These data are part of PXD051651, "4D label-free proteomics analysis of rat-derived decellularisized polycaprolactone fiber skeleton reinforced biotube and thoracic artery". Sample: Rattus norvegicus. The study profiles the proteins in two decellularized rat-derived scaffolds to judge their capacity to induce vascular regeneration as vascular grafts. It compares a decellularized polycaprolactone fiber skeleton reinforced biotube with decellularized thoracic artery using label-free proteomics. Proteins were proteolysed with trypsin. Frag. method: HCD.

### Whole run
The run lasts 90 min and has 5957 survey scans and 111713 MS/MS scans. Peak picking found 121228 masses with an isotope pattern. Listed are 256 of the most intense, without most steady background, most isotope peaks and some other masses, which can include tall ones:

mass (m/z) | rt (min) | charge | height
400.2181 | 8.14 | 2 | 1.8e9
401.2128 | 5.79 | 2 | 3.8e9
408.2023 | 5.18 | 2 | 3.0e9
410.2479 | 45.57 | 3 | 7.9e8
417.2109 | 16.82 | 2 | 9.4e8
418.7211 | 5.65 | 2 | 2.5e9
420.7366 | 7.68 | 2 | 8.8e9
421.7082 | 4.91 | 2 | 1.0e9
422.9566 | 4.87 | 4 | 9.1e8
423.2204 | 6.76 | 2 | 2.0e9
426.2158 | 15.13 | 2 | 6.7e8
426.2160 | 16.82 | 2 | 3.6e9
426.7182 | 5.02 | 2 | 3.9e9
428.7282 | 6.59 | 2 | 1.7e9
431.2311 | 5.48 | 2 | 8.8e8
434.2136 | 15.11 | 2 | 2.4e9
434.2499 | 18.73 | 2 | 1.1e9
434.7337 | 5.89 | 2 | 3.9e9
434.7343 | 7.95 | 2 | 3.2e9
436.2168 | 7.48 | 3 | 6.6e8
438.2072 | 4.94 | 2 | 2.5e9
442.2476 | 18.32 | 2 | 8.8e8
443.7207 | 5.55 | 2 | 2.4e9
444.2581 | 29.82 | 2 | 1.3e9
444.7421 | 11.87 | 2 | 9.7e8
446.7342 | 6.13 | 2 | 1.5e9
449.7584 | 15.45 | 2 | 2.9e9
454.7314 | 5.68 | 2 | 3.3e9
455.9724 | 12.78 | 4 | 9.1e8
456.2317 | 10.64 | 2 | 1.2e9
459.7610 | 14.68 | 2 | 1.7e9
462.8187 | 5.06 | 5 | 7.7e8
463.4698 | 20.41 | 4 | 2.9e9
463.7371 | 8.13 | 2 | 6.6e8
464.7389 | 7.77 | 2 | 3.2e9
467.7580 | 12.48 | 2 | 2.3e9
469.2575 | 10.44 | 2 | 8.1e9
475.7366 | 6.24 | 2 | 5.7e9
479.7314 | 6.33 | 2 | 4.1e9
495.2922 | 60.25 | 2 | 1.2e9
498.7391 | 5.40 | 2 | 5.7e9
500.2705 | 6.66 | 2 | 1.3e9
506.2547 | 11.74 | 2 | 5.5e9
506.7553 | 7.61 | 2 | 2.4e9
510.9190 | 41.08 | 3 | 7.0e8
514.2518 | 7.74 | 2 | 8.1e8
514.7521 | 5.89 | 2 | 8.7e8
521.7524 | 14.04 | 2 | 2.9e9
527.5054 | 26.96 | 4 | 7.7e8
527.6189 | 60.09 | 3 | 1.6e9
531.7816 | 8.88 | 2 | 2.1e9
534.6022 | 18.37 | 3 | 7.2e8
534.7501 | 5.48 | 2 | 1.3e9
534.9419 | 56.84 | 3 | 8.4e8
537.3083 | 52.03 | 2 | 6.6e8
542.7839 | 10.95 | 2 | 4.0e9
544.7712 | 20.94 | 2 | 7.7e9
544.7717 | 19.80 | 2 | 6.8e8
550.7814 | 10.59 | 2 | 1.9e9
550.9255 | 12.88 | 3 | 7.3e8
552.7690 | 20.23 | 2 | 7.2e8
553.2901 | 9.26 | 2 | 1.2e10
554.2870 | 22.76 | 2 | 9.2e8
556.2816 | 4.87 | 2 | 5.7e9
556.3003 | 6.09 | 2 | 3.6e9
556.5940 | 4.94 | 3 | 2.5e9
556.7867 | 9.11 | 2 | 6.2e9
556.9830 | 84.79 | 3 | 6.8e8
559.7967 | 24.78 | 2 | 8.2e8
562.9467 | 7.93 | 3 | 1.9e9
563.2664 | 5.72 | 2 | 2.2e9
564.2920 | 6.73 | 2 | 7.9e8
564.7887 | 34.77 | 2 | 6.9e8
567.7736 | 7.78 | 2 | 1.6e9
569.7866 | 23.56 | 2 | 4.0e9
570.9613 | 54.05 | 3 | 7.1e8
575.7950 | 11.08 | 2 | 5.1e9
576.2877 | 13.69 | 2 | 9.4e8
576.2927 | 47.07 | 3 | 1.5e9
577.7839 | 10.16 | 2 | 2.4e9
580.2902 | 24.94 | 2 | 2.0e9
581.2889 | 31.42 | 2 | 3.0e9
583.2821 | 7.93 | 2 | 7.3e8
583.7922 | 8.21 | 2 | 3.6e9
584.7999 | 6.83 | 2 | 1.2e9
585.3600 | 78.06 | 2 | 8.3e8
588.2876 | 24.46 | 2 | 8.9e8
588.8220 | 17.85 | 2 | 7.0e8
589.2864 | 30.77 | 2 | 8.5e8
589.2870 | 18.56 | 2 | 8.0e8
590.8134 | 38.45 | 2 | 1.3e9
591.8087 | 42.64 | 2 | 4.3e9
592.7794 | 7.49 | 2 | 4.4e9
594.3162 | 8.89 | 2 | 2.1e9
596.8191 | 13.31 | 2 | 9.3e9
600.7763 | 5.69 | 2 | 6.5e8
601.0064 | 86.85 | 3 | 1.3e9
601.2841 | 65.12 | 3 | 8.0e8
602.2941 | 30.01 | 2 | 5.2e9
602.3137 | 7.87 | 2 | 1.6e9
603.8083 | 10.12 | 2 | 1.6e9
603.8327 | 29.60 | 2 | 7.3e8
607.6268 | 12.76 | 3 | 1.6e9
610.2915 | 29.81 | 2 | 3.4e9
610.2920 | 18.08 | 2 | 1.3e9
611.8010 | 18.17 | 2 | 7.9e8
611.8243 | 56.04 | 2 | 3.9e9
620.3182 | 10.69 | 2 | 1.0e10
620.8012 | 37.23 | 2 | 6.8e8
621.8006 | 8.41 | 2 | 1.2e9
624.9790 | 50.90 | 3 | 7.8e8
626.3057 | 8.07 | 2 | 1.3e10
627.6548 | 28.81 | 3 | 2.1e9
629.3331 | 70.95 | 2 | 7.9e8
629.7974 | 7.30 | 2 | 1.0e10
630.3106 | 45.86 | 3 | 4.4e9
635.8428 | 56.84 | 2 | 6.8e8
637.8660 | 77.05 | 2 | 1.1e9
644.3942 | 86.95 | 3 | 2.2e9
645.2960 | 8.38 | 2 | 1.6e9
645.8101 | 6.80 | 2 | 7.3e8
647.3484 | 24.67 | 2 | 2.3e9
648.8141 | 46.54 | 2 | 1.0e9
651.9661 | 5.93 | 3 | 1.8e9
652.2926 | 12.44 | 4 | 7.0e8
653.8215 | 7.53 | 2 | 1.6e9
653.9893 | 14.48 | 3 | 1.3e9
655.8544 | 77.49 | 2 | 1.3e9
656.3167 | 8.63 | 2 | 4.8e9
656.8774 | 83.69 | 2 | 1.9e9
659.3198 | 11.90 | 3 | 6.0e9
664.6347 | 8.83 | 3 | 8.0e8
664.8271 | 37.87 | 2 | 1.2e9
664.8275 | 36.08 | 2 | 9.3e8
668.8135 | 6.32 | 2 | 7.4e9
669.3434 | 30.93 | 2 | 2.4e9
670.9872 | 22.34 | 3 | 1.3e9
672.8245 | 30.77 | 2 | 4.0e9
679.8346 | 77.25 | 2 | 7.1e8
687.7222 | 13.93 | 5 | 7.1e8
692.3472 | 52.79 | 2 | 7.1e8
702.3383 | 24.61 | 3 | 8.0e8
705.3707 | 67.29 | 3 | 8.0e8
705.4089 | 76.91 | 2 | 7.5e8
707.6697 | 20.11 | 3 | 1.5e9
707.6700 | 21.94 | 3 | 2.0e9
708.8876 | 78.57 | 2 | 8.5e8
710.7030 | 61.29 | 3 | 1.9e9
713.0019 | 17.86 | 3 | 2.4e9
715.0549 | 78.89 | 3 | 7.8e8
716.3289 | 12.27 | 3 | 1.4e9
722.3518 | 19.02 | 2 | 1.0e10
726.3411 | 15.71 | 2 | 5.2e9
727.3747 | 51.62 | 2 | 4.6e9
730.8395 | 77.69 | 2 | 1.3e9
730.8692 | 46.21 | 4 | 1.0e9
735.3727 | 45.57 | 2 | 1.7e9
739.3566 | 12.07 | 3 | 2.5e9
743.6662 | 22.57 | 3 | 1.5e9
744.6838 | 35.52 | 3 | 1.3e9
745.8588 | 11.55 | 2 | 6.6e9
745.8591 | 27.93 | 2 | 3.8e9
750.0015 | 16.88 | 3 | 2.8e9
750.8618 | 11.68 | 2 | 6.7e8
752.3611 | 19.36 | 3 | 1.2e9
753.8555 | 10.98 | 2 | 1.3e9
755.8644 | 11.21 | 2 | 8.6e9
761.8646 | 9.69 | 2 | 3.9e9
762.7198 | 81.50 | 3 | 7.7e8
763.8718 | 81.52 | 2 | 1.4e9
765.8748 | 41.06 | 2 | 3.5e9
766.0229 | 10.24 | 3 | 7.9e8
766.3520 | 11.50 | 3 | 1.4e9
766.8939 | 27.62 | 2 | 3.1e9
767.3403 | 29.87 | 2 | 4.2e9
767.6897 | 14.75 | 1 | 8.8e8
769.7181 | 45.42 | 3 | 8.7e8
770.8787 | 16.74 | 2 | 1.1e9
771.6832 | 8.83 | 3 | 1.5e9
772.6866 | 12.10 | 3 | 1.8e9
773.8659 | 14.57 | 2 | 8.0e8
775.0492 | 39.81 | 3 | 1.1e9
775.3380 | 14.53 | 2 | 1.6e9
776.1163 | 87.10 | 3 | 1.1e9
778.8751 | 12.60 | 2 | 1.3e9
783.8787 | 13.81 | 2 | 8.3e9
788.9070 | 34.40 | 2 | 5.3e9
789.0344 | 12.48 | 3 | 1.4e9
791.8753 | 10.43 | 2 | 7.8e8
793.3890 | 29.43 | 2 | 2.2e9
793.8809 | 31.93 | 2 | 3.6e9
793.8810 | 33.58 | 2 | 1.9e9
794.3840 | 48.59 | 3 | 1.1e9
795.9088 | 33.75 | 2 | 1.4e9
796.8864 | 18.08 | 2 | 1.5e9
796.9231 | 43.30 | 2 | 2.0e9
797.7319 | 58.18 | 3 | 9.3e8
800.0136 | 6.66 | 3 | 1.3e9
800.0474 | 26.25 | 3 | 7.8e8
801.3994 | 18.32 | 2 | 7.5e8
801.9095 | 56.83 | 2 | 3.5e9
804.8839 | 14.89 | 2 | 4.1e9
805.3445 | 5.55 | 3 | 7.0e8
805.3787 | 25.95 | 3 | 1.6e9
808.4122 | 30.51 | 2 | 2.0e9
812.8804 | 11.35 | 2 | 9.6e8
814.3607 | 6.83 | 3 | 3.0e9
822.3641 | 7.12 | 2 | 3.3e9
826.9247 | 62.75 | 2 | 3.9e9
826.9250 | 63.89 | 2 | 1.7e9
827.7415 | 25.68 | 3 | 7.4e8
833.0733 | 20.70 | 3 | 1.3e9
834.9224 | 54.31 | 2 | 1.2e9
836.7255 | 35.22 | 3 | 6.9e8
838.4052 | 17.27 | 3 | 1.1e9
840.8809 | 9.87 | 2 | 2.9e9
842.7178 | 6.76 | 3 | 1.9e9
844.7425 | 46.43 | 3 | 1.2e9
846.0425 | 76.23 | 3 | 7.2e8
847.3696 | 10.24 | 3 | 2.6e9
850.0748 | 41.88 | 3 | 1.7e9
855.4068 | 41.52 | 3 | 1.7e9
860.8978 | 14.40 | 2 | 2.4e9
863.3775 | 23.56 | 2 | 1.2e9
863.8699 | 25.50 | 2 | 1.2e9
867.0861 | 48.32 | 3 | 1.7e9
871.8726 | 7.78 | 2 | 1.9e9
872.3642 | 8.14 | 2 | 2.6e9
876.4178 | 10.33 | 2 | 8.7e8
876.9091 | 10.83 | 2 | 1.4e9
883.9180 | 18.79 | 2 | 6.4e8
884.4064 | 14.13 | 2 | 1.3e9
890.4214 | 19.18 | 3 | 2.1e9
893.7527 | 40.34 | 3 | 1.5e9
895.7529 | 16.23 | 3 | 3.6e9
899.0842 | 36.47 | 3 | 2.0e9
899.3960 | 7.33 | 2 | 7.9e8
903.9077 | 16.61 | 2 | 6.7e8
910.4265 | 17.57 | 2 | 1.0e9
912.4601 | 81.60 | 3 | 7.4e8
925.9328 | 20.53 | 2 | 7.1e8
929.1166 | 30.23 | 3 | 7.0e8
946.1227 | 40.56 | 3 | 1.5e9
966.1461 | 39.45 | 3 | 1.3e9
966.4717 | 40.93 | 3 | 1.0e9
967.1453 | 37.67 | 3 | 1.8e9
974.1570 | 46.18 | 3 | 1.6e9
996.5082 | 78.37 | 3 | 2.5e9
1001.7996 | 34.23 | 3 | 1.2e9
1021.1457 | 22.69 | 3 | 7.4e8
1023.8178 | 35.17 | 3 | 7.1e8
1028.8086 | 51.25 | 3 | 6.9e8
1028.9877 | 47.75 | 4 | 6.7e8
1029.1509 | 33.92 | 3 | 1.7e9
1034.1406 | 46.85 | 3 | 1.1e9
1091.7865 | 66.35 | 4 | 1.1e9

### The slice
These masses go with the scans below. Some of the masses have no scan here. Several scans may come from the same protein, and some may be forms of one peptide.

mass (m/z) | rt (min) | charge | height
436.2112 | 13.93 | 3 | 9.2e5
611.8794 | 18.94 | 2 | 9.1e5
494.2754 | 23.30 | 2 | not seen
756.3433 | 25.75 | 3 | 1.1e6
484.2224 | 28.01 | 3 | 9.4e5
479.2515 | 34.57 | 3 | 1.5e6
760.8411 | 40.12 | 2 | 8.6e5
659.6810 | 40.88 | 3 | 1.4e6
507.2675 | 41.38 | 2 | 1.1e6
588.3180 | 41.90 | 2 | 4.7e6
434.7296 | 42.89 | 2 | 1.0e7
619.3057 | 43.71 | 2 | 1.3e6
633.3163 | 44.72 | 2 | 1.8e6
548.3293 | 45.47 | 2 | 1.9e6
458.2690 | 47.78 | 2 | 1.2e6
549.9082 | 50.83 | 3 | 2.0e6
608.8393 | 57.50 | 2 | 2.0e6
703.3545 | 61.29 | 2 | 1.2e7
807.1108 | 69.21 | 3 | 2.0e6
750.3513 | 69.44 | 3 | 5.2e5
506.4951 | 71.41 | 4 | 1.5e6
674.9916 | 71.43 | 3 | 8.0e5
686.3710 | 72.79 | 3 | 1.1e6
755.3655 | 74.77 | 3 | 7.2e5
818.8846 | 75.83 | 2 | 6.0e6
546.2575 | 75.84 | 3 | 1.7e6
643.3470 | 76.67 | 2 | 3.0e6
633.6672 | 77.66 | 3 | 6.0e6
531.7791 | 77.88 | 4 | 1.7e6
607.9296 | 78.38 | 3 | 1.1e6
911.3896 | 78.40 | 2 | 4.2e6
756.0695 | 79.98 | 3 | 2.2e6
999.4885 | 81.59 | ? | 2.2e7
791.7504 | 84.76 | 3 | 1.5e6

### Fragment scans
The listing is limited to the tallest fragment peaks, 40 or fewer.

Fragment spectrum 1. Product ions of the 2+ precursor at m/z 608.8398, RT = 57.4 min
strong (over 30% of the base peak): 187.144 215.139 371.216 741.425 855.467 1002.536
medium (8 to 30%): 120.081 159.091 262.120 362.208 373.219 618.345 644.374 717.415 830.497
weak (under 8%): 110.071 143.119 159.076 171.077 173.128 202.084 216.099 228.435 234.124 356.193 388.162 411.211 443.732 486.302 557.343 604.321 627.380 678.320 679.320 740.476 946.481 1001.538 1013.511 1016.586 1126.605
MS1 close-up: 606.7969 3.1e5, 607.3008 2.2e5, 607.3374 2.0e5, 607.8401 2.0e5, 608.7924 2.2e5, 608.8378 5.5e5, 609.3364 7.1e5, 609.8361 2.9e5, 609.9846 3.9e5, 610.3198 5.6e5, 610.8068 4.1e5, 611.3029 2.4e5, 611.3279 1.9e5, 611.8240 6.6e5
Peptide call: TLFNPSALPTR
Confidence: 99%
Explained peaks:
m/z 741.43: y7
m/z 187.14: a2
m/z 1002.54: y9
m/z 215.14: b2
m/z 371.22: y7++
m/z 855.47: y8
m/z 120.08: F immonium
m/z 262.12: FN internal
m/z 373.22: y3
m/z 644.37: y6
m/z 362.21: b3
m/z 557.34: y5
m/z 234.12: FN-CO internal
m/z 486.30: y4
m/z 159.08: SA internal
m/z 356.19: y3-NH3

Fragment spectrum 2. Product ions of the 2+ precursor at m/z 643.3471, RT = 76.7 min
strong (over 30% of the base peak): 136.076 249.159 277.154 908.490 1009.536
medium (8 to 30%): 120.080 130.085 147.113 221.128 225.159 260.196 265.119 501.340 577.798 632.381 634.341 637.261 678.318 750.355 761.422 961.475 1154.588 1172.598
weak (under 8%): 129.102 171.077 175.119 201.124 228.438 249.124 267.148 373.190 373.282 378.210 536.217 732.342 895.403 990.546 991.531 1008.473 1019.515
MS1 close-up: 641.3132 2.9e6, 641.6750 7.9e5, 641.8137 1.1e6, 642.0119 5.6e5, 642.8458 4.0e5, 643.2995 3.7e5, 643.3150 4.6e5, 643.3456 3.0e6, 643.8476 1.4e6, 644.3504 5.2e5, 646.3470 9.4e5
Peptide call: IYTFEMQIIK
Confidence: 99%
Explained peaks:
m/z 1009.54: y8
m/z 249.16: a2
m/z 136.08: Y immonium
m/z 277.15: b2
m/z 908.49: y7
m/z 120.08: F immonium
m/z 761.42: y6
m/z 1172.60: y9
m/z 632.38: y5
m/z 577.80: y9-H2O++
m/z 147.11: y1
m/z 221.13: TF-CO internal
m/z 130.09: y1-NH3
m/z 1154.59: y9-H2O
m/z 634.34: p-H2O++
m/z 260.20: y2
m/z 265.12: YT internal
m/z 501.34: y4
m/z 373.28: y3
m/z 249.12: TF internal
m/z 991.53: y8-H2O
m/z 373.19: MQI internal
m/z 129.10: y1-H2O
m/z 1008.47: b8-H2O
m/z 536.22: FEMQ internal
m/z 895.40: b7-H2O

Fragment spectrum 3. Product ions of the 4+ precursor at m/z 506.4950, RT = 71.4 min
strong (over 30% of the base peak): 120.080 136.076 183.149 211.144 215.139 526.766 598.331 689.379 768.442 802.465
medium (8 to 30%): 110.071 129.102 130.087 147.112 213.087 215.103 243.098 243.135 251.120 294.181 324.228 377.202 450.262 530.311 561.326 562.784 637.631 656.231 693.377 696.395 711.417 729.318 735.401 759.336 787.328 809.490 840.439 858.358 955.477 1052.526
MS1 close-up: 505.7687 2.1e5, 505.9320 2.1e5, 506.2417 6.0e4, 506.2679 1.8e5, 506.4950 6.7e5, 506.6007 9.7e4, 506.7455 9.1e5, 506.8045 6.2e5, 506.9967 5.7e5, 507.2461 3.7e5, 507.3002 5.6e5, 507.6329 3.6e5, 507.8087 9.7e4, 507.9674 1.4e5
Peptide call: LEEDHYLAPDFYHVFK
Confidence: 99%
Explained peaks:
m/z 526.77: y8++
m/z 136.08: Y immonium
m/z 120.08: F immonium
m/z 215.14: a2
m/z 1052.53: y8
m/z 110.07: H immonium
m/z 147.11: y1
m/z 955.48: y7
m/z 840.44: y6
m/z 129.10: y1-H2O
m/z 530.31: y4
m/z 759.34: a6
m/z 294.18: y2
m/z 693.38: y5
m/z 243.14: b2
m/z 787.33: b6
m/z 130.09: y1-NH3

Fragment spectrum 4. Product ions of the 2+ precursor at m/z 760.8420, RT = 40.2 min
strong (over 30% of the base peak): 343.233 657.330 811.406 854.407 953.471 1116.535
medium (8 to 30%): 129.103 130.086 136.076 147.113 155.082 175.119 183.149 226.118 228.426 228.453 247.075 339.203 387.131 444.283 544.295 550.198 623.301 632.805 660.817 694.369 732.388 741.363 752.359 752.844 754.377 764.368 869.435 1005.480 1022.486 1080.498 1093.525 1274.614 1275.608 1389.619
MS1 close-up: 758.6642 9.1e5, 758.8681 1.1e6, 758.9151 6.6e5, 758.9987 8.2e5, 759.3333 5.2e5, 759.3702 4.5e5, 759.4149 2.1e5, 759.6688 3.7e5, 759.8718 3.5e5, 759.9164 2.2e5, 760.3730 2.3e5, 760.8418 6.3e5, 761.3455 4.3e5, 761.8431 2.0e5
Peptide call: MDGTYVC[Carbamidomethyl]SYTPVK
Confidence: 99%
Explained peaks:
m/z 854.41: y7
m/z 953.47: y8
m/z 343.23: y3
m/z 1116.54: y9
m/z 694.37: y6
m/z 247.08: b2
m/z 444.28: y4
m/z 136.08: Y immonium
m/z 1275.61: y11 isotope
m/z 147.11: y1
m/z 1274.61: y11
m/z 1389.62: y12
m/z 550.20: b5-H2O
m/z 129.10: y1-H2O
m/z 387.13: b4-H2O
m/z 130.09: y1-NH3

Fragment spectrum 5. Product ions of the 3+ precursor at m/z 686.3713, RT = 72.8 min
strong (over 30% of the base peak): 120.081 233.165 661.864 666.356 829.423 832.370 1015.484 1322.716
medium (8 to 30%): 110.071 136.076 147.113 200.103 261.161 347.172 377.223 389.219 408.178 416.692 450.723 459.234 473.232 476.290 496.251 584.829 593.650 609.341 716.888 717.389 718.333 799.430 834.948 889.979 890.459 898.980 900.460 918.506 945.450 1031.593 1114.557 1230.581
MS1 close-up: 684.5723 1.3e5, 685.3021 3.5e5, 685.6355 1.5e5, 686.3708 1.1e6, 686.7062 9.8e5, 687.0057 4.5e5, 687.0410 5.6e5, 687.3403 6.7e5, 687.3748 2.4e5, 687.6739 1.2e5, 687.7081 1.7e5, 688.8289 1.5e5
Peptide call: FLQAFQPGHLSQQVVMVK
Confidence: 99%
Explained peaks:
m/z 120.08: F immonium
m/z 233.17: a2
m/z 661.86: y12++
m/z 1322.72: y12
m/z 890.46: y16-NH3++
m/z 834.95: y15++
m/z 898.98: y16++
m/z 261.16: b2
m/z 918.51: y8
m/z 717.39: y13-NH3++
m/z 377.22: y3
m/z 1031.59: y9
m/z 147.11: y1
m/z 347.17: QAF internal
m/z 716.89: y13-H2O++
m/z 799.43: y14++
m/z 584.83: y10++
m/z 389.22: b3
m/z 889.98: y16-H2O++
m/z 110.07: H immonium
m/z 476.29: y4
m/z 200.10: QA internal
Probably mixed in: FTHGFQNIVDAYGIGTYR (3+, m/z 687.01): y4 496.25, y6 666.36, b6 718.33, y7 829.42, b7 832.37, y8 900.46, y9 1015.48, y10 1114.56

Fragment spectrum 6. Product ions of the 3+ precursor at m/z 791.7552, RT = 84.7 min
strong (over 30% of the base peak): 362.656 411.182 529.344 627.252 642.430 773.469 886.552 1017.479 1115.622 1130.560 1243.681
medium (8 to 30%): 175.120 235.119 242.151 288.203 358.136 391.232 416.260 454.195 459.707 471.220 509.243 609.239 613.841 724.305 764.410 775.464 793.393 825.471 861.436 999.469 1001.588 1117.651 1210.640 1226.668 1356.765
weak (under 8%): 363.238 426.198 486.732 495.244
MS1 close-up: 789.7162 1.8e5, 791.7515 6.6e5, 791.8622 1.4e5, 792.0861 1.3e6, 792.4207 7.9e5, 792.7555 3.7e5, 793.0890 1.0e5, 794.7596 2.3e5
Peptide call: HPDYNPPPVIQNDIMLLQLR
Confidence: 90%
Explained peaks:
m/z 627.25: b5
m/z 773.47: y6
m/z 1017.48: b9
m/z 1115.62: y9
m/z 362.66: b6++
m/z 642.43: y5
m/z 886.55: y7
m/z 1130.56: b10
m/z 529.34: y4
m/z 411.18: b7++
m/z 1243.68: y10
m/z 1001.59: y8
m/z 416.26: y3
m/z 609.24: b5-H2O
m/z 724.31: b6
m/z 242.15: IQ internal
m/z 1356.77: y11
m/z 235.12: b2
m/z 175.12: y1
m/z 1226.67: y10-NH3
m/z 288.20: y2
m/z 459.71: b8++
m/z 999.47: b9-H2O
m/z 358.14: QND internal
m/z 391.23: PPPV internal
m/z 471.22: IQND internal
m/z 509.24: b9++
m/z 825.47: y14++

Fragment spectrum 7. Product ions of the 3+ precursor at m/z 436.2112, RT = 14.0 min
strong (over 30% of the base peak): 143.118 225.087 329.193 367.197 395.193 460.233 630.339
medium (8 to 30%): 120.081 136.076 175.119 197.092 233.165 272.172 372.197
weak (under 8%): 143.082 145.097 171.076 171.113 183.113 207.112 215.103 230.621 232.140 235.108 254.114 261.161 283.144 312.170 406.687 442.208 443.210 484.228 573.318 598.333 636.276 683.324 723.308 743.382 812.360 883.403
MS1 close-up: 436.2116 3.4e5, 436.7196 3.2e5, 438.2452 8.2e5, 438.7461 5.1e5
Peptide call: IFYAEGAAHDGR
Confidence: 90%
Explained peaks:
m/z 120.08: F immonium
m/z 175.12: y1
m/z 233.17: a2
m/z 136.08: Y immonium
m/z 683.32: y7
m/z 883.40: y9
m/z 812.36: y8
m/z 442.21: y9++
m/z 232.14: y2
m/z 406.69: y8++
m/z 484.23: y4
m/z 261.16: b2

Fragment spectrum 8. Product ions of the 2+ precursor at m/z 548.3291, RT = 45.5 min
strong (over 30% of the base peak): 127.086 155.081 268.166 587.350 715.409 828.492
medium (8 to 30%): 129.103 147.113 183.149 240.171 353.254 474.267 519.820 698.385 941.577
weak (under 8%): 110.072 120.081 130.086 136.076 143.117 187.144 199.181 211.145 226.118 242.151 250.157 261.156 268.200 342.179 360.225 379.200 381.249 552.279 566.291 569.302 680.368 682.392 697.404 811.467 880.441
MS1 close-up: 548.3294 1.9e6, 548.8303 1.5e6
Peptide call: GPILQLNNVK
Confidence: 99%
Explained peaks:
m/z 155.08: b2
m/z 828.49: y7
m/z 715.41: y6
m/z 127.09: a2
m/z 268.17: b3
m/z 587.35: y5
m/z 941.58: y8
m/z 240.17: a3
m/z 474.27: y4
m/z 698.39: y6-NH3
m/z 183.15: PI-CO internal
m/z 147.11: y1
m/z 353.25: a4
m/z 129.10: y1-H2O
m/z 519.82: y9++
m/z 381.25: b4
m/z 811.47: y7-NH3
m/z 360.23: y3
m/z 130.09: y1-NH3
m/z 242.15: LQ internal
m/z 211.15: PI internal
m/z 342.18: LNN internal
m/z 250.16: b3-H2O

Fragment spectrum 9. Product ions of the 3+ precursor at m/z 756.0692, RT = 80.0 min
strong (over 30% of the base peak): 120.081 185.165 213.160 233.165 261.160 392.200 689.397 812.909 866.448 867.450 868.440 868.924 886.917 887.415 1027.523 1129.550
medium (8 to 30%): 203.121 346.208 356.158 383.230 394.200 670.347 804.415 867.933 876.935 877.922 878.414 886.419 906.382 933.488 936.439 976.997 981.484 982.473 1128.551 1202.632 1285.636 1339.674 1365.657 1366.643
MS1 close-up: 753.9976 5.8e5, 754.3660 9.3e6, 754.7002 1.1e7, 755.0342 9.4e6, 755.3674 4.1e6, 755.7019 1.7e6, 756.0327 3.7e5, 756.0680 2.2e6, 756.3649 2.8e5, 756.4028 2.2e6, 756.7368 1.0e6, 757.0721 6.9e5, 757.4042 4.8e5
Peptide call: LVTSIQN[Deamidated]GIHGPLMDPFVQAK
Confidence: 95%
Explained peaks:
m/z 185.17: a2
m/z 868.44: y16-NH3++
m/z 1027.52: y19++
m/z 689.40: y6
m/z 213.16: b2
m/z 120.08: F immonium
m/z 812.91: y15++
m/z 1202.63: y11
m/z 876.94: y16++
m/z 977.00: y18++
m/z 933.49: y17++
m/z 346.21: y3
m/z 394.20: y7-NH3++
m/z 670.35: y12++
m/z 867.93: y16-H2O++
m/z 383.23: b4-H2O
m/z 804.42: y7
m/z 1339.67: y12

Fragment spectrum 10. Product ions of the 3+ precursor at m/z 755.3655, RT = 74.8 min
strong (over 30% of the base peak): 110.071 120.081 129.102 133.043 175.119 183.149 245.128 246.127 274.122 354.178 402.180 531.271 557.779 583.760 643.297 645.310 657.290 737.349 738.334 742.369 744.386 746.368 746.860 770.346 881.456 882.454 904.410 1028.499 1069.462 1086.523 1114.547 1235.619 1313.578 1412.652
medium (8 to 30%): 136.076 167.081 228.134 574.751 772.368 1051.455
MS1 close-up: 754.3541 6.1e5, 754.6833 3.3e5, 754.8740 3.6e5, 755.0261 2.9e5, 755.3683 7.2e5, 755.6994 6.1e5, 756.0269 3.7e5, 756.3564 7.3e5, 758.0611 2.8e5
Peptide call: LC[Carbamidomethyl]STQLSLSC[Carbamidomethyl]PLC[Carbamidomethyl]VNPVC[Carbamidomethyl]R
Confidence: 90%
Explained peaks:
m/z 1114.55: y9
m/z 904.41: y7
m/z 133.04: C(cam) immonium
m/z 645.31: y5
m/z 531.27: y4
m/z 246.13: a2
m/z 175.12: y1
m/z 557.78: y9++
m/z 744.39: y6
m/z 274.12: b2
m/z 772.37: b7-H2O

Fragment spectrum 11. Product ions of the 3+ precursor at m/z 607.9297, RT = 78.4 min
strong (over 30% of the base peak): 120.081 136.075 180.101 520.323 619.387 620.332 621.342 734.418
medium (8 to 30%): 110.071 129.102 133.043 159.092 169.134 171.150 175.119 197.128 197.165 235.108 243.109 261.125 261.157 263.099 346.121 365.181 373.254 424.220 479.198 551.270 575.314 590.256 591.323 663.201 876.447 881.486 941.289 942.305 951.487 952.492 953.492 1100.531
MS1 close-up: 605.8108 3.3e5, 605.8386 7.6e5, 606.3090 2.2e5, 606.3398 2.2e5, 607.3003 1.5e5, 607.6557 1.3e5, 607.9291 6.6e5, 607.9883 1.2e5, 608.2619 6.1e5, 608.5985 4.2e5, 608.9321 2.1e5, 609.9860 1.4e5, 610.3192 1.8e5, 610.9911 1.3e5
Peptide call: NAC[Carbamidomethyl]DSDYDFDVFVVR
Confidence: 99%
Explained peaks:
m/z 120.08: F immonium
m/z 520.32: y4
m/z 734.42: y6
m/z 136.08: Y immonium
m/z 619.39: y5
m/z 373.25: y3
m/z 175.12: y1
m/z 663.20: b6
m/z 881.49: y7
m/z 941.29: b8
m/z 346.12: b3
m/z 133.04: C(cam) immonium

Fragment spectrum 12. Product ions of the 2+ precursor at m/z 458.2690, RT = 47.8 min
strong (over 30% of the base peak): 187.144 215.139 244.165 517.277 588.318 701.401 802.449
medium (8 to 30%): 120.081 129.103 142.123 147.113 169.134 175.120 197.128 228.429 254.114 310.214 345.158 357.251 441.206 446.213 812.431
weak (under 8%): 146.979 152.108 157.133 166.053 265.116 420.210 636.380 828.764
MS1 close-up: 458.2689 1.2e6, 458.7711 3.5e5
Peptide call: LTLAC[Carbamidomethyl]LPK
Confidence: 99%
Explained peaks:
m/z 701.40: y6
m/z 187.14: a2
m/z 802.45: y7
m/z 588.32: y5
m/z 244.17: y2
m/z 215.14: b2
m/z 517.28: y4
m/z 345.16: LAC[Carbamidomethyl] internal
m/z 197.13: b2-H2O
m/z 357.25: y3
m/z 310.21: b3-H2O
m/z 147.11: y1
m/z 129.10: y1-H2O

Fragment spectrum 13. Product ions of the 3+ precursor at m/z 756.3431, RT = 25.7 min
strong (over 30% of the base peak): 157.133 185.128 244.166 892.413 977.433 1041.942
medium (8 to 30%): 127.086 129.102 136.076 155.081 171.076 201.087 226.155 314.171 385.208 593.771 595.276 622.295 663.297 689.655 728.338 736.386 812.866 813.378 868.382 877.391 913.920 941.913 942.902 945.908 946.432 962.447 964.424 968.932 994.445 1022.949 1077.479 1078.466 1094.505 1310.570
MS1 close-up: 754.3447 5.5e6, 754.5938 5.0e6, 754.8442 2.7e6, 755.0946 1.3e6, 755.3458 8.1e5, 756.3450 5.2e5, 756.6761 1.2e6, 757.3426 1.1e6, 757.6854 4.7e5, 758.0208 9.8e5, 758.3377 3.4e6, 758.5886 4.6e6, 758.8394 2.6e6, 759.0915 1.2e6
Peptide call: LAEAEEADKSENDETEYVPK
Confidence: 99%
Explained peaks:
m/z 244.17: y2
m/z 157.13: a2
m/z 185.13: b2
m/z 1041.94: y18++
m/z 977.43: y17++
m/z 1077.48: y19++
m/z 314.17: b3
m/z 941.91: y16++
m/z 129.10: y1-H2O
m/z 201.09: AE internal
m/z 136.08: Y immonium
m/z 736.39: y6
m/z 812.87: y14++
m/z 1310.57: y11
m/z 226.16: y2-H2O
m/z 962.45: y8-H2O
m/z 877.39: y15++
m/z 385.21: b4
m/z 868.38: y15-H2O++
m/z 1094.51: y9

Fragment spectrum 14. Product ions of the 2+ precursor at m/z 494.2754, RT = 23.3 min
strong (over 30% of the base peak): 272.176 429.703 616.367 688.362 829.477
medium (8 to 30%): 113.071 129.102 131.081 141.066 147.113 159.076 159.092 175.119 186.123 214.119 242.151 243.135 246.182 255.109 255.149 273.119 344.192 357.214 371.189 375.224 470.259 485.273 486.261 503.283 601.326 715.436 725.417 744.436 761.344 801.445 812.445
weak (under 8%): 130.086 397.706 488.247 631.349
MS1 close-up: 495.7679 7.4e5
Peptide call: GTNVLQEVK
Confidence: 99%
Explained peaks:
m/z 616.37: y5
m/z 829.48: y7
m/z 503.28: y4
m/z 715.44: y6
m/z 131.08: a2
m/z 159.08: b2
m/z 147.11: y1
m/z 273.12: b3
m/z 186.12: NV-CO internal
m/z 255.11: b3-H2O
m/z 485.27: b5
m/z 246.18: y2
m/z 141.07: b2-H2O
m/z 486.26: y4-NH3
m/z 812.45: y7-NH3
m/z 129.10: y1-H2O
m/z 242.15: LQ internal
m/z 375.22: y3
m/z 470.26: VLQE internal
m/z 214.12: NV internal
m/z 357.21: y3-H2O
m/z 130.09: y1-NH3

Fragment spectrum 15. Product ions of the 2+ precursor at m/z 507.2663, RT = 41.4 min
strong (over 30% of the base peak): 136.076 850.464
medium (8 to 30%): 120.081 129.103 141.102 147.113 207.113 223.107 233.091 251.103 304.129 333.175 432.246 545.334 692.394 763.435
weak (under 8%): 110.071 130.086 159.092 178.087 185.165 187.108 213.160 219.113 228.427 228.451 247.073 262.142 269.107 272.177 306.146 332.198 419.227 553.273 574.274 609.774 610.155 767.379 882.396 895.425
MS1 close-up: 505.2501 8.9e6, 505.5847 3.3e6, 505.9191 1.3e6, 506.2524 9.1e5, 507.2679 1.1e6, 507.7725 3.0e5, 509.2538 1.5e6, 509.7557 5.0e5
Peptide call: YSAFLVADK
Confidence: 99%
Explained peaks:
m/z 136.08: Y immonium
m/z 850.46: y8
m/z 223.11: a2
m/z 763.44: y7
m/z 120.08: F immonium
m/z 692.39: y6
m/z 333.18: y3
m/z 233.09: b2-H2O
m/z 545.33: y5
m/z 432.25: y4
m/z 251.10: b2
m/z 147.11: y1
m/z 304.13: b3-H2O
m/z 129.10: y1-H2O
m/z 185.17: LV-CO internal
m/z 306.15: SAF internal
m/z 332.20: AFL internal
m/z 130.09: y1-NH3
m/z 262.14: y2
m/z 419.23: SAFL internal
m/z 213.16: LV internal
m/z 219.11: AF internal

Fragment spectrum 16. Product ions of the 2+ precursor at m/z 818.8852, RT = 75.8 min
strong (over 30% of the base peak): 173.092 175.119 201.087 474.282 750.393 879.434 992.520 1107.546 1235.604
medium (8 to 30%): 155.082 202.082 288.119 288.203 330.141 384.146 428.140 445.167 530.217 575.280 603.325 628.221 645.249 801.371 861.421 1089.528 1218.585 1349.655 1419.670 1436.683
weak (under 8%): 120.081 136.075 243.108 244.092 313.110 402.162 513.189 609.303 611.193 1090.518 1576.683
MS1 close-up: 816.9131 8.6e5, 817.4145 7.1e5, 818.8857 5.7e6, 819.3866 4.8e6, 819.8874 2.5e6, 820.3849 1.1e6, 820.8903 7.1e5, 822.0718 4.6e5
Peptide call: AESNQDLEFEWLR
Confidence: 99%
Explained peaks:
m/z 1107.55: y8
m/z 879.43: y6
m/z 750.39: y5
m/z 992.52: y7
m/z 201.09: b2
m/z 474.28: y3
m/z 1235.60: y9
m/z 173.09: a2
m/z 175.12: y1
m/z 603.33: y4
m/z 1436.68: y11
m/z 288.20: y2
m/z 1218.59: y9-NH3
m/z 1349.66: y10
m/z 202.08: SN internal
m/z 530.22: b5
m/z 861.42: y6-H2O
m/z 330.14: SNQ internal
m/z 445.17: SNQD internal
m/z 288.12: b3
m/z 628.22: b6-NH3
m/z 1089.53: y8-H2O
m/z 645.25: b6
m/z 402.16: b4
m/z 513.19: b5-NH3
m/z 243.11: NQ internal
m/z 244.09: QD internal
m/z 609.30: y9-H2O++
m/z 120.08: F immonium
m/z 1090.52: y8-NH3

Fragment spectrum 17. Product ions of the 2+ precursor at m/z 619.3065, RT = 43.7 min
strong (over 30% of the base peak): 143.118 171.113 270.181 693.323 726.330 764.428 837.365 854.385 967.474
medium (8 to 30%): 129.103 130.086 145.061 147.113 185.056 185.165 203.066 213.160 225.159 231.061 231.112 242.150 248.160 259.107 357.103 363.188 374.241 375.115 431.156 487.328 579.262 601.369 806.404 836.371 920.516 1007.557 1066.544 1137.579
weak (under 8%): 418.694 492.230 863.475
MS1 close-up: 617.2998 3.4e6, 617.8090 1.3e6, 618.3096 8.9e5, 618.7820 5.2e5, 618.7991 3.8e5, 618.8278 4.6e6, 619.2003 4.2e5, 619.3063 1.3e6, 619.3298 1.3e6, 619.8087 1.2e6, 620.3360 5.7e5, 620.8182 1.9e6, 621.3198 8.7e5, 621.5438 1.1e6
Peptide call: DDSGVYNINLK
Confidence: 99%
Explained peaks:
m/z 764.43: y6
m/z 231.06: b2
m/z 357.10: b4-H2O
m/z 147.11: y1
m/z 601.37: y5
m/z 920.52: y8
m/z 374.24: y3
m/z 129.10: y1-H2O
m/z 375.12: b4
m/z 203.07: a2
m/z 130.09: y1-NH3
m/z 487.33: y4
m/z 1007.56: y9
Probably mixed in: VAVIQFSEDTK (2+, m/z 618.83): b2 171.11, y2 248.16, b3 270.18, y3 363.19, y4 492.23, y5 579.26, y6 726.33, y7 854.39, y8 967.47, y9 1066.54, y10 1137.58

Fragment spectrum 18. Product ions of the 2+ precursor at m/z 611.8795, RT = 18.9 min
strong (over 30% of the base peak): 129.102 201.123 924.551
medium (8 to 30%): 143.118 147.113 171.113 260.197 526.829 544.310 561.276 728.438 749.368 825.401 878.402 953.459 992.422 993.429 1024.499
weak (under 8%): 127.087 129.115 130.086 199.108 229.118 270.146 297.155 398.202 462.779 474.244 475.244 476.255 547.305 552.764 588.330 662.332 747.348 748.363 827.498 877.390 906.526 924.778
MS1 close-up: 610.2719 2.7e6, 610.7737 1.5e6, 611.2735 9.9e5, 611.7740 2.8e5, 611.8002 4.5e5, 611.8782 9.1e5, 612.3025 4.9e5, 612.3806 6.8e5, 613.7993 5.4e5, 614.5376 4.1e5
Peptide call: AVKPVALPQATK
Confidence: 99%
Explained peaks:
m/z 129.10: y1-H2O
m/z 924.55: y9
m/z 544.31: y5
m/z 526.83: y10++
m/z 171.11: b2
m/z 728.44: y7
m/z 143.12: a2
m/z 147.11: y1
m/z 462.78: y9++
m/z 297.16: PQA internal
m/z 130.09: y1-NH3
m/z 827.50: y8
Probably mixed in: TPAQYDASELK (2+, m/z 611.80): b2 199.11, y2 260.20, b3 270.15, b4 398.20, y5 547.31, y6 662.33, y7 825.40, y8 953.46, y9 1024.50

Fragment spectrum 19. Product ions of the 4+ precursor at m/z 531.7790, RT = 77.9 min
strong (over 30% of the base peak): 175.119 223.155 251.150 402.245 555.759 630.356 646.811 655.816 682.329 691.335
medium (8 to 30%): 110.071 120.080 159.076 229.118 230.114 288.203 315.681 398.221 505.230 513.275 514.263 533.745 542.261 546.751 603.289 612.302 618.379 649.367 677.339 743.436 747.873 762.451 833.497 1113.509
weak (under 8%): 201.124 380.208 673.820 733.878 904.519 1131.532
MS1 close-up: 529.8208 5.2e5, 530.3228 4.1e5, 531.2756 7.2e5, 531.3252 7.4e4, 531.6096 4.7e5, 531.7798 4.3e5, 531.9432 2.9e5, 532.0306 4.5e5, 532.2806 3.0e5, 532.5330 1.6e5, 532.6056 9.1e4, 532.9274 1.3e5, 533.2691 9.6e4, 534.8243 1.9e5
Peptide call: HIFWGSGSHTLSALVENLR
Confidence: 99%
Explained peaks:
m/z 682.33: b13-H2O++
m/z 630.36: y5
m/z 646.81: b12-H2O++
m/z 691.34: b13++
m/z 251.15: b2
m/z 402.25: y3
m/z 655.82: b12++
m/z 555.76: b10++
m/z 223.16: a2
m/z 175.12: y1
m/z 110.07: H immonium
m/z 612.30: b11++
m/z 747.87: b14++
m/z 603.29: b11-H2O++
m/z 513.28: y4-H2O
m/z 288.20: y2
m/z 514.26: y4-NH3
m/z 546.75: b10-H2O++
m/z 159.08: SA internal
m/z 315.68: y5++
m/z 120.08: F immonium
m/z 743.44: y6
m/z 398.22: b3
m/z 505.23: b9++
m/z 229.12: VE internal
m/z 733.88: y14-NH3++
m/z 201.12: LS internal
m/z 380.21: b3-H2O

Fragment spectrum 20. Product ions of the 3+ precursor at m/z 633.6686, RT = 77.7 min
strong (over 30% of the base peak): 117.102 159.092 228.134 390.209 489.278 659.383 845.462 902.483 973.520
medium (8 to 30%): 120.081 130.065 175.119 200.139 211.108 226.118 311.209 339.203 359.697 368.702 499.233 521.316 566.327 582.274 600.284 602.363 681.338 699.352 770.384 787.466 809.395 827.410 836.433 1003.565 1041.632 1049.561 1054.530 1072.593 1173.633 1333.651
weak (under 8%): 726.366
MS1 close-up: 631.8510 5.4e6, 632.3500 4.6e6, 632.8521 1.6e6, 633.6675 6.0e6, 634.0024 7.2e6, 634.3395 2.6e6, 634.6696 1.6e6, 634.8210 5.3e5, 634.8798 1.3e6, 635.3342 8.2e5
Peptide call: VQPGALC[Carbamidomethyl]TVAGWGLVSQR
Confidence: 99%
Explained peaks:
m/z 659.38: y6
m/z 973.52: y9
m/z 902.48: y8
m/z 228.13: b2
m/z 159.09: W immonium
m/z 489.28: y4
m/z 390.21: y3
m/z 845.46: y7
m/z 836.43: y16++
m/z 827.41: b8
m/z 211.11: b2-NH3
m/z 602.36: y5
m/z 809.40: b8-H2O
m/z 339.20: PGAL internal
m/z 226.12: QP internal
m/z 175.12: y1
m/z 200.14: a2
m/z 499.23: PGALC[Carbamidomethyl] internal
m/z 1072.59: y10
m/z 1173.63: y11
m/z 600.28: PGALC[Carbamidomethyl]T internal
m/z 566.33: b6
m/z 1054.53: b11
m/z 726.37: b7

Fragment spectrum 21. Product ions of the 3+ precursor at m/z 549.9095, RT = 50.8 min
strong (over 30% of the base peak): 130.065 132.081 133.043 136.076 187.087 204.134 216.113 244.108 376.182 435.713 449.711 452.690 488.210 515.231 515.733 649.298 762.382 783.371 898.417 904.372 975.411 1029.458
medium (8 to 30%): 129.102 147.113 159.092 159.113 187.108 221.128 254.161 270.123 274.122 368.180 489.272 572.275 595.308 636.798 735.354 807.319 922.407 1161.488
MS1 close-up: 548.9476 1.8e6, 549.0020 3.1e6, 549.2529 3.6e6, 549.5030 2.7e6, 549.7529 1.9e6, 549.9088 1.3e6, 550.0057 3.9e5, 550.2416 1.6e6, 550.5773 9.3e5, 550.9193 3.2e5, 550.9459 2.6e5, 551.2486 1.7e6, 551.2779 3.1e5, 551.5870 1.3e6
Peptide call: GWGWSVAPC[Carbamidomethyl]DGYHR
Confidence: 90%
Explained peaks:
m/z 904.37: y7
m/z 452.69: y7++
m/z 133.04: C(cam) immonium
m/z 216.11: a2
m/z 244.11: b2
m/z 136.08: Y immonium
m/z 515.23: y4-NH3
m/z 975.41: y8
m/z 488.21: y8++
m/z 159.09: W immonium
m/z 807.32: y6

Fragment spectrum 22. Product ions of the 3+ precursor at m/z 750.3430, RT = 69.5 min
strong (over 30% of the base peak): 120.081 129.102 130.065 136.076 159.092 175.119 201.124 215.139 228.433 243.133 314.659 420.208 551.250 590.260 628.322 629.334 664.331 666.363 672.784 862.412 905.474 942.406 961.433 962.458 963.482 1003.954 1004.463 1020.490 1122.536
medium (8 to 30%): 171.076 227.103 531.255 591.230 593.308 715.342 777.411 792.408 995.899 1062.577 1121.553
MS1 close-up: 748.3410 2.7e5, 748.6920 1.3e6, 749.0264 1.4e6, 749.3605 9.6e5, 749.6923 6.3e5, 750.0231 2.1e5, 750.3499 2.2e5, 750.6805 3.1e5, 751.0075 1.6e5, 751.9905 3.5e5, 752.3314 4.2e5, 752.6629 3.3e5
Peptide call: LESDSHC[Carbamidomethyl]LWTDQILMGSEK
Confidence: 99%
Explained peaks:
m/z 664.33: y6
m/z 551.25: y5
m/z 159.09: W immonium
m/z 215.14: a2
m/z 1004.46: y17++ isotope
m/z 1020.49: y9
m/z 420.21: y4
m/z 942.41: b8
m/z 243.13: b2
m/z 672.78: b11++
m/z 1003.95: y17++
m/z 905.47: y8
m/z 129.10: y1-H2O
m/z 777.41: y7
m/z 1121.55: y10

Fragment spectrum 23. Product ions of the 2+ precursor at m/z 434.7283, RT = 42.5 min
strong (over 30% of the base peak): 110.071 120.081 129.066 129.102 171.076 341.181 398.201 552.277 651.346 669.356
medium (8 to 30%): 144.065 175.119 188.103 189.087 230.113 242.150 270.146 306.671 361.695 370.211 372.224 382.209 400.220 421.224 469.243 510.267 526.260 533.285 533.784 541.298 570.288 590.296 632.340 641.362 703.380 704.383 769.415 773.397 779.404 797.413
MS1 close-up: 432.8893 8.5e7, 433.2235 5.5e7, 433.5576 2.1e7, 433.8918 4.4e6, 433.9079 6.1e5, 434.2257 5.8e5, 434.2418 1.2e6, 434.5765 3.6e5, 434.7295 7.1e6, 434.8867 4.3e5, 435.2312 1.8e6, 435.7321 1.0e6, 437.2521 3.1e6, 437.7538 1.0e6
Peptide call: no reliable match

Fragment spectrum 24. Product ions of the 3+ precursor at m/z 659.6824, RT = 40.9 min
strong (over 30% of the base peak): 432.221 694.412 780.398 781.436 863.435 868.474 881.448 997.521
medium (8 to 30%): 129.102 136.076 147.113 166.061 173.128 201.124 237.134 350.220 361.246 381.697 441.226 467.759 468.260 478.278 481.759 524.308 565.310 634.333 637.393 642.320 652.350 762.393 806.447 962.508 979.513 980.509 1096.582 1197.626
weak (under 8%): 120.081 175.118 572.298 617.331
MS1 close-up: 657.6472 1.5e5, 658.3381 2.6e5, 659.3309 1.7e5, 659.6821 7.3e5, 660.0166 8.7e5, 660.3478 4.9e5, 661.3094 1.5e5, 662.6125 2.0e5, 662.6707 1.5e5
Peptide call: VHIQSSQTVESSGLYTLK
Confidence: 99%
Explained peaks:
m/z 997.52: y9
m/z 868.47: y8
m/z 863.44: b8-H2O
m/z 432.22: b8-H2O++
m/z 781.44: y7
m/z 694.41: y6
m/z 881.45: b8
m/z 780.40: b7
m/z 980.51: b9
m/z 237.13: b2
m/z 524.31: y4
m/z 441.23: b8++
m/z 361.25: y3
m/z 173.13: TV-CO internal
m/z 979.51: y9-H2O
m/z 350.22: b3
m/z 478.28: b4
m/z 1096.58: y10
m/z 201.12: TV internal
m/z 762.39: b7-H2O
m/z 136.08: Y immonium
m/z 481.76: b9-H2O++
m/z 652.35: b6
m/z 129.10: y1-H2O
m/z 565.31: b5
m/z 962.51: b9-H2O
m/z 642.32: b12++
m/z 1197.63: y11
m/z 147.11: y1
m/z 637.39: y5
m/z 634.33: b6-H2O
m/z 381.70: b7-H2O++

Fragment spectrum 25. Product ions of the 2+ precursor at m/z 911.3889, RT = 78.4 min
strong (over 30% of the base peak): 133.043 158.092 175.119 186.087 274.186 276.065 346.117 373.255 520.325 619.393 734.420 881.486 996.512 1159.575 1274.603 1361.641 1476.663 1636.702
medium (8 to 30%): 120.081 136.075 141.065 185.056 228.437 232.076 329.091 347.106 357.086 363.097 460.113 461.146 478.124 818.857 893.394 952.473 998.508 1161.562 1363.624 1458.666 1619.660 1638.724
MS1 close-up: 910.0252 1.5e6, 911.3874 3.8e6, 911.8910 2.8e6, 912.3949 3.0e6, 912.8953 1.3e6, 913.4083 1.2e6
Same neutral mass as scan 11, at another charge and at about the same time. The peaks in common include scan 11's b3, y1, y3, y4, y5, y6 and y7.
Peptide call: NAC[Carbamidomethyl]DSDYDFDVFVVR
Confidence: 99%
Explained peaks:
m/z 996.51: y8
m/z 1476.66: y12
m/z 1159.58: y9
m/z 133.04: C(cam) immonium
m/z 1361.64: y11
m/z 881.49: y7
m/z 158.09: a2
m/z 520.33: y4
m/z 1274.60: y10
m/z 346.12: b3
m/z 734.42: y6
m/z 619.39: y5
m/z 186.09: b2
m/z 276.07: C[Carbamidomethyl]D internal
m/z 175.12: y1
m/z 274.19: y2
m/z 1636.70: y13
m/z 373.26: y3
m/z 478.12: C[Carbamidomethyl]DSD internal
m/z 363.10: C[Carbamidomethyl]DS internal
m/z 136.08: Y immonium
m/z 120.08: F immonium
m/z 461.15: b4
m/z 329.09: b3-NH3
m/z 1619.66: y13-NH3
m/z 1458.67: y12-H2O
m/z 232.08: AC[Carbamidomethyl] internal
m/z 818.86: y13++

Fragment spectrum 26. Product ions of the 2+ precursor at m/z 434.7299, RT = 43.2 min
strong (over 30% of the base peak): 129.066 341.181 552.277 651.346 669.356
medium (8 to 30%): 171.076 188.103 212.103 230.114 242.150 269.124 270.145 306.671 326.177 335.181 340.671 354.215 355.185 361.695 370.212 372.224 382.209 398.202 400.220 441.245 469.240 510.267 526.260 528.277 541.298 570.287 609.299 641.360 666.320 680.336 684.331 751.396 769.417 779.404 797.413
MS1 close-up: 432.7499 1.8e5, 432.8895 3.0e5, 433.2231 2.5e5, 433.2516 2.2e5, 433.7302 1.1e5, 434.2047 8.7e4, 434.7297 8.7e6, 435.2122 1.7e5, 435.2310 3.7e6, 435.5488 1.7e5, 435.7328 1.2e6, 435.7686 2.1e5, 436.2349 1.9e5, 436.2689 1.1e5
Peptide call: QIGQ[Deamidated]FFK
Confidence: 40%
Explained peaks:
m/z 242.15: b2
m/z 570.29: y4
m/z 441.25: y3

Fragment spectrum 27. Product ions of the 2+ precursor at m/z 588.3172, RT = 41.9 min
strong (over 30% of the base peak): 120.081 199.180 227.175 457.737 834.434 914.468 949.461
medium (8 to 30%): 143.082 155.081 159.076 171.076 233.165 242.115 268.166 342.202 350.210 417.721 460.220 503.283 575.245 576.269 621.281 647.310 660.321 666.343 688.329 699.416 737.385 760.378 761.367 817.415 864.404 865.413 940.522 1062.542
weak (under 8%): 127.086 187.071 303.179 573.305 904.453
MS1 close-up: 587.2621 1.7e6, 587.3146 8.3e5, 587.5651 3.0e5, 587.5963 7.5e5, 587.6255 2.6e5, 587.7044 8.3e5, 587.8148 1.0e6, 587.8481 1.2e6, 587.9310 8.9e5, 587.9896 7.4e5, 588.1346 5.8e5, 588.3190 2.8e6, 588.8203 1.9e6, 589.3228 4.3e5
Peptide call: ILDPAYQIDK
Confidence: 99%
Explained peaks:
m/z 834.43: y7
m/z 199.18: a2
m/z 949.46: y8
m/z 227.18: b2
m/z 417.72: y7++
m/z 817.42: y7-NH3
m/z 688.33: PAYQID internal
m/z 1062.54: y9
m/z 342.20: b3
m/z 666.34: y5
m/z 737.39: y6
m/z 460.22: PAYQ internal
m/z 503.28: y4
m/z 573.31: PAYQI internal

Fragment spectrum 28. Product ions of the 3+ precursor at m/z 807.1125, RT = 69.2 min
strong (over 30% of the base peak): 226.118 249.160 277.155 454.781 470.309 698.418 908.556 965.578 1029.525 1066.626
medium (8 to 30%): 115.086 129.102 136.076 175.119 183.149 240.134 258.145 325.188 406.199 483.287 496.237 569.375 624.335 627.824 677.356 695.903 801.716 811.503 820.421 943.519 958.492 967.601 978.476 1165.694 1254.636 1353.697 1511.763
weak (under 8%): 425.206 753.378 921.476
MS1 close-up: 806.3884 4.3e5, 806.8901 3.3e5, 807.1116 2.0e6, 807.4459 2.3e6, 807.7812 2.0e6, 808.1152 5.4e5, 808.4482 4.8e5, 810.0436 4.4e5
Peptide call: IYEKPPTEAPQVTGPIEVPVVR
Confidence: 99%
Explained peaks:
m/z 965.58: y9
m/z 1066.63: y10
m/z 908.56: y8
m/z 1029.53: b9
m/z 470.31: y4
m/z 698.42: y6
m/z 226.12: PQ internal
m/z 454.78: y8++
m/z 249.16: a2
m/z 277.16: b2
m/z 569.38: y5
m/z 1165.69: y11
m/z 695.90: y13++
m/z 943.52: y18++
m/z 136.08: Y immonium
m/z 1254.64: b11
m/z 325.19: PQV internal
m/z 240.13: EK-H2O internal
m/z 627.82: b11++
m/z 496.24: PPTEA internal
m/z 958.49: b8
m/z 811.50: y7
m/z 406.20: b3
m/z 258.15: EK internal
m/z 1511.76: b14
m/z 483.29: y9++
m/z 1353.70: b12
m/z 677.36: b12++
m/z 175.12: y1
m/z 425.21: PPTE internal

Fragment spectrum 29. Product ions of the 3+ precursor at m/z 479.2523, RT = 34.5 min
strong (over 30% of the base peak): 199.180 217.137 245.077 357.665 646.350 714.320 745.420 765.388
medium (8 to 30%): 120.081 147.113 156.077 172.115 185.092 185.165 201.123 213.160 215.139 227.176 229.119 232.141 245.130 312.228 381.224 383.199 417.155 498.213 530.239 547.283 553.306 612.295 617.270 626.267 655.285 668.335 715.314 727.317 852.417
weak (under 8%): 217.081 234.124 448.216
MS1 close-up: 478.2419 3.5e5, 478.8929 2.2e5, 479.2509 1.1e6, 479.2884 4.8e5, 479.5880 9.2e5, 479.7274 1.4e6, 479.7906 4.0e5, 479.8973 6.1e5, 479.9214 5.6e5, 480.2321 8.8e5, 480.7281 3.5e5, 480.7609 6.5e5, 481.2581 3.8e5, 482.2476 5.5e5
Peptide call: LLDELSPDTAPHK
Confidence: 99%
Explained peaks:
m/z 765.39: y7
m/z 199.18: a2
m/z 852.42: y8
m/z 381.22: y3
m/z 383.20: y7++
m/z 553.31: y5
m/z 227.18: b2
m/z 668.34: y6
m/z 147.11: y1

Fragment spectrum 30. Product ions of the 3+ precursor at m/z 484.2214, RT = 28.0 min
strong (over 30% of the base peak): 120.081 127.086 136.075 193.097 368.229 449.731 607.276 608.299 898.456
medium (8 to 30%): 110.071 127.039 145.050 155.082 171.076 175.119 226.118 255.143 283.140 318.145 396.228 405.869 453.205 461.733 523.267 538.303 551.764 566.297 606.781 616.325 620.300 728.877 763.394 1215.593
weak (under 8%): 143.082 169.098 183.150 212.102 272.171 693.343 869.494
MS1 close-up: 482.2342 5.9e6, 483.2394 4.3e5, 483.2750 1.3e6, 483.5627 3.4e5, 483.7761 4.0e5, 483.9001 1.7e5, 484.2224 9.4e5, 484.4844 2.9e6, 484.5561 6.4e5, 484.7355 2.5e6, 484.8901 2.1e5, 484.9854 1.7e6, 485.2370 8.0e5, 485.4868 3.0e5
Peptide call: GYQSDHFAC[Carbamidomethyl]LPR
Confidence: 90%
Explained peaks:
m/z 120.08: F immonium
m/z 193.10: a2
m/z 368.23: y3-NH3
m/z 607.28: y10-NH3++
m/z 136.08: Y immonium
m/z 763.39: y6
m/z 551.76: y9++
m/z 616.33: y5
m/z 110.07: H immonium
m/z 175.12: y1
m/z 606.78: y10-H2O++
m/z 255.14: y2-NH3
m/z 272.17: y2

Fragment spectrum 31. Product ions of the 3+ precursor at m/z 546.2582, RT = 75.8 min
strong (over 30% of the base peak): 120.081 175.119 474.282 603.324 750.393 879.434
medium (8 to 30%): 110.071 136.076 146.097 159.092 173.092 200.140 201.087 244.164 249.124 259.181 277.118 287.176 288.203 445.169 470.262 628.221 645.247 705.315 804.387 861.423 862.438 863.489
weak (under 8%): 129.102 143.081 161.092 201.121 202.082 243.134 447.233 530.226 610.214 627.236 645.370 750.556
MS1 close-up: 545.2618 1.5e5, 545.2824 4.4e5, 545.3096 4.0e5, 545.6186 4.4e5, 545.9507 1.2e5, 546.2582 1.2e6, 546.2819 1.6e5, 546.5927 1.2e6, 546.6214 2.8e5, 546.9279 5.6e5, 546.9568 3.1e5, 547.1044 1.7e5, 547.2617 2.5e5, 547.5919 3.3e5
The same neutral mass as scan 16, in a different charge state and at about the same time. The peaks in common include scan 16's b2, b6, y1, y2, y3, y4, y5 and y6.
Peptide call: AESNQDLEFEWLR
Confidence: 99%
Explained peaks:
m/z 120.08: F immonium
m/z 750.39: y5
m/z 474.28: y3
m/z 603.32: y4
m/z 879.43: y6
m/z 175.12: y1
m/z 645.25: b6
m/z 173.09: a2
m/z 861.42: y6-H2O
m/z 201.09: b2
m/z 628.22: b6-NH3
m/z 445.17: SNQD internal
m/z 249.12: EF-CO internal
m/z 277.12: EF internal
m/z 288.20: y2
m/z 159.09: W immonium
m/z 627.24: b6-H2O
m/z 243.13: LE internal
m/z 202.08: SN internal

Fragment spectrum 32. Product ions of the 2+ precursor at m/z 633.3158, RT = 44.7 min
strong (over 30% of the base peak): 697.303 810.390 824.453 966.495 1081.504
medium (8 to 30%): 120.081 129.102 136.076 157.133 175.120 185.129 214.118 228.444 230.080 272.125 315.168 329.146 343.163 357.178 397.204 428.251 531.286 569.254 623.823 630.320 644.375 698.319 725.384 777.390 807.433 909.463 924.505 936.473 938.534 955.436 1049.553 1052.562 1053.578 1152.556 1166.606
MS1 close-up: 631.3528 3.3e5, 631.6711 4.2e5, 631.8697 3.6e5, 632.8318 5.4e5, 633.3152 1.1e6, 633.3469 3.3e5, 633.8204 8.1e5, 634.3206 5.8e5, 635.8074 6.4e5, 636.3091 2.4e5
Peptide call: LADGVIQC[Carbamidomethyl]SFR
Confidence: 99%
Explained peaks:
m/z 810.39: y6
m/z 697.30: y5
m/z 1081.50: y9
m/z 966.50: y8
m/z 157.13: a2
m/z 185.13: b2
m/z 569.25: y4
m/z 343.16: ADGV internal
m/z 175.12: y1
m/z 1152.56: y10
m/z 272.13: DGV internal
m/z 120.08: F immonium
m/z 909.46: y7
m/z 357.18: b4

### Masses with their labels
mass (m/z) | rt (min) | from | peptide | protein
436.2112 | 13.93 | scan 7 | IFYAEGAAHDGR | Frrs1
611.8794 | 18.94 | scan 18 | AVKPVALPQATK | Ctsg
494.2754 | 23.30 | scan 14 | GTNVLQEVK | Ctsg
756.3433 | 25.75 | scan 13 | LAEAEEADKSENDETEYVPK | Tfrc
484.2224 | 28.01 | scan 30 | GYQSDHFAC[Carbamidomethyl]LPR | Timp1
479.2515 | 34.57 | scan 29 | LLDELSPDTAPHK | Fech
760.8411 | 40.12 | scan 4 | MDGTYVC[Carbamidomethyl]SYTPVK | Flnb
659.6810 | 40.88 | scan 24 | VHIQSSQTVESSGLYTLK | Mcam
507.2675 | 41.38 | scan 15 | YSAFLVADK | Hsp90b1
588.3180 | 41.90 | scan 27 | ILDPAYQIDK | Mybpc1
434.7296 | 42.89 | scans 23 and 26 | QIGQ[Deamidated]FFK (only a guess) | Slc7a2, if the peptide is right
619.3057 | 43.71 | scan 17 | DDSGVYNINLK | Mybpc1
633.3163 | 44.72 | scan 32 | LADGVIQC[Carbamidomethyl]SFR | Frrs1
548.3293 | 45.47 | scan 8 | GPILQLNNVK | Mcam
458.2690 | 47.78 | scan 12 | LTLAC[Carbamidomethyl]LPK | Mgat2
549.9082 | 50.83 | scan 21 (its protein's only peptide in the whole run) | GWGWSVAPC[Carbamidomethyl]DGYHR | Clec4a1 (rests on one peptide)
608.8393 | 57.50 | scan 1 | TLFNPSALPTR | Slc7a2
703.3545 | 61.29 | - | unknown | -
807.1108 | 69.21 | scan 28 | IYEKPPTEAPQVTGPIEVPVVR | Crip2
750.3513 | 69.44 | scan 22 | LESDSHC[Carbamidomethyl]LWTDQILMGSEK | Timp1
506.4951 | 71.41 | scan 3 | LEEDHYLAPDFYHVFK | Mgat2
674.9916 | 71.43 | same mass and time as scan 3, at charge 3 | LEEDHYLAPDFYHVFK | Mgat2
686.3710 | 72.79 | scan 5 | FLQAFQPGHLSQQVVMVK | Tyk2
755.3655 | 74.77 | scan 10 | LC[Carbamidomethyl]STQLSLSC[Carbamidomethyl]PLC[Carbamidomethyl]VNPVC[Carbamidomethyl]R | Fech
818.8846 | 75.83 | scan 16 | AESNQDLEFEWLR | Mcam
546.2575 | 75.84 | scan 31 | AESNQDLEFEWLR | Mcam
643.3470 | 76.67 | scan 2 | IYTFEMQIIK | Mybpc1
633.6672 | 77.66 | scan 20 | VQPGALC[Carbamidomethyl]TVAGWGLVSQR | Ctsg
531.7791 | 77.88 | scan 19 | HIFWGSGSHTLSALVENLR | Tfrc
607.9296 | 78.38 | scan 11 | NAC[Carbamidomethyl]DSDYDFDVFVVR | Ndufv1
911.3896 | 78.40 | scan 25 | NAC[Carbamidomethyl]DSDYDFDVFVVR | Ndufv1
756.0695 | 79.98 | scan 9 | LVTSIQN[Deamidated]GIHGPLMDPFVQAK | Tyk2
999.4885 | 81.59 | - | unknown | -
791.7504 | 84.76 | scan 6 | HPDYNPPPVIQNDIMLLQLR | Ctsg

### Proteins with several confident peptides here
- Scans 2, 17 and 27: 3 peptides of Myosin binding protein C1 (Mybpc1, A0A0G2JUE5). These scans cover residues 148-157, 283-292 and 618-628 of its 1202 residues.
- Scans 3 and 12: 2 peptides of Alpha-1,6-mannosyl-glycoprotein 2-beta-N-acetylglucosaminyltransferase (Mgat2, Q09326). These scans cover residues 253-268 and 348-355 of its 442 residues.
- Scans 5 and 9: 2 peptides of Tyrosine-protein kinase (Tyk2, A0ABK0LYP8). These scans cover residues 246-263 and 444-464 of its 1193 residues.
- Scans 6, 14, 18 and 20: 4 peptides of Cathepsin G (Ctsg, P17977). These scans cover residues 97-116, 124-135, 137-154 and 156-164 of its 250 residues.
- Scans 7 and 32: 2 peptides of Ferric-chelate reductase 1 (Frrs1, A0A8I6A9S0). These scans cover residues 318-328 and 348-359 of its 614 residues.
- Scans 8, 16, 24 and 31: 3 peptides of Cell surface glycoprotein MUC18 (Mcam, Q9EPF2). These scans cover residues 190-207, 369-381 and 391-400 of its 648 residues.
- Scans 10 and 29: 2 peptides of Ferrochelatase (Fech, A0A8I6GEM4). These scans cover residues 176-188 and 424-442 of its 453 residues.
- Scans 13 and 19: 2 peptides of Transferrin receptor protein 1 (Tfrc, Q99376). These scans cover residues 101-120 and 700-718 of its 761 residues.
- Scans 22 and 30: 2 peptides of Metalloproteinase inhibitor 1 (Timp1, P30120). These scans cover residues 162-192 of its 217 residues.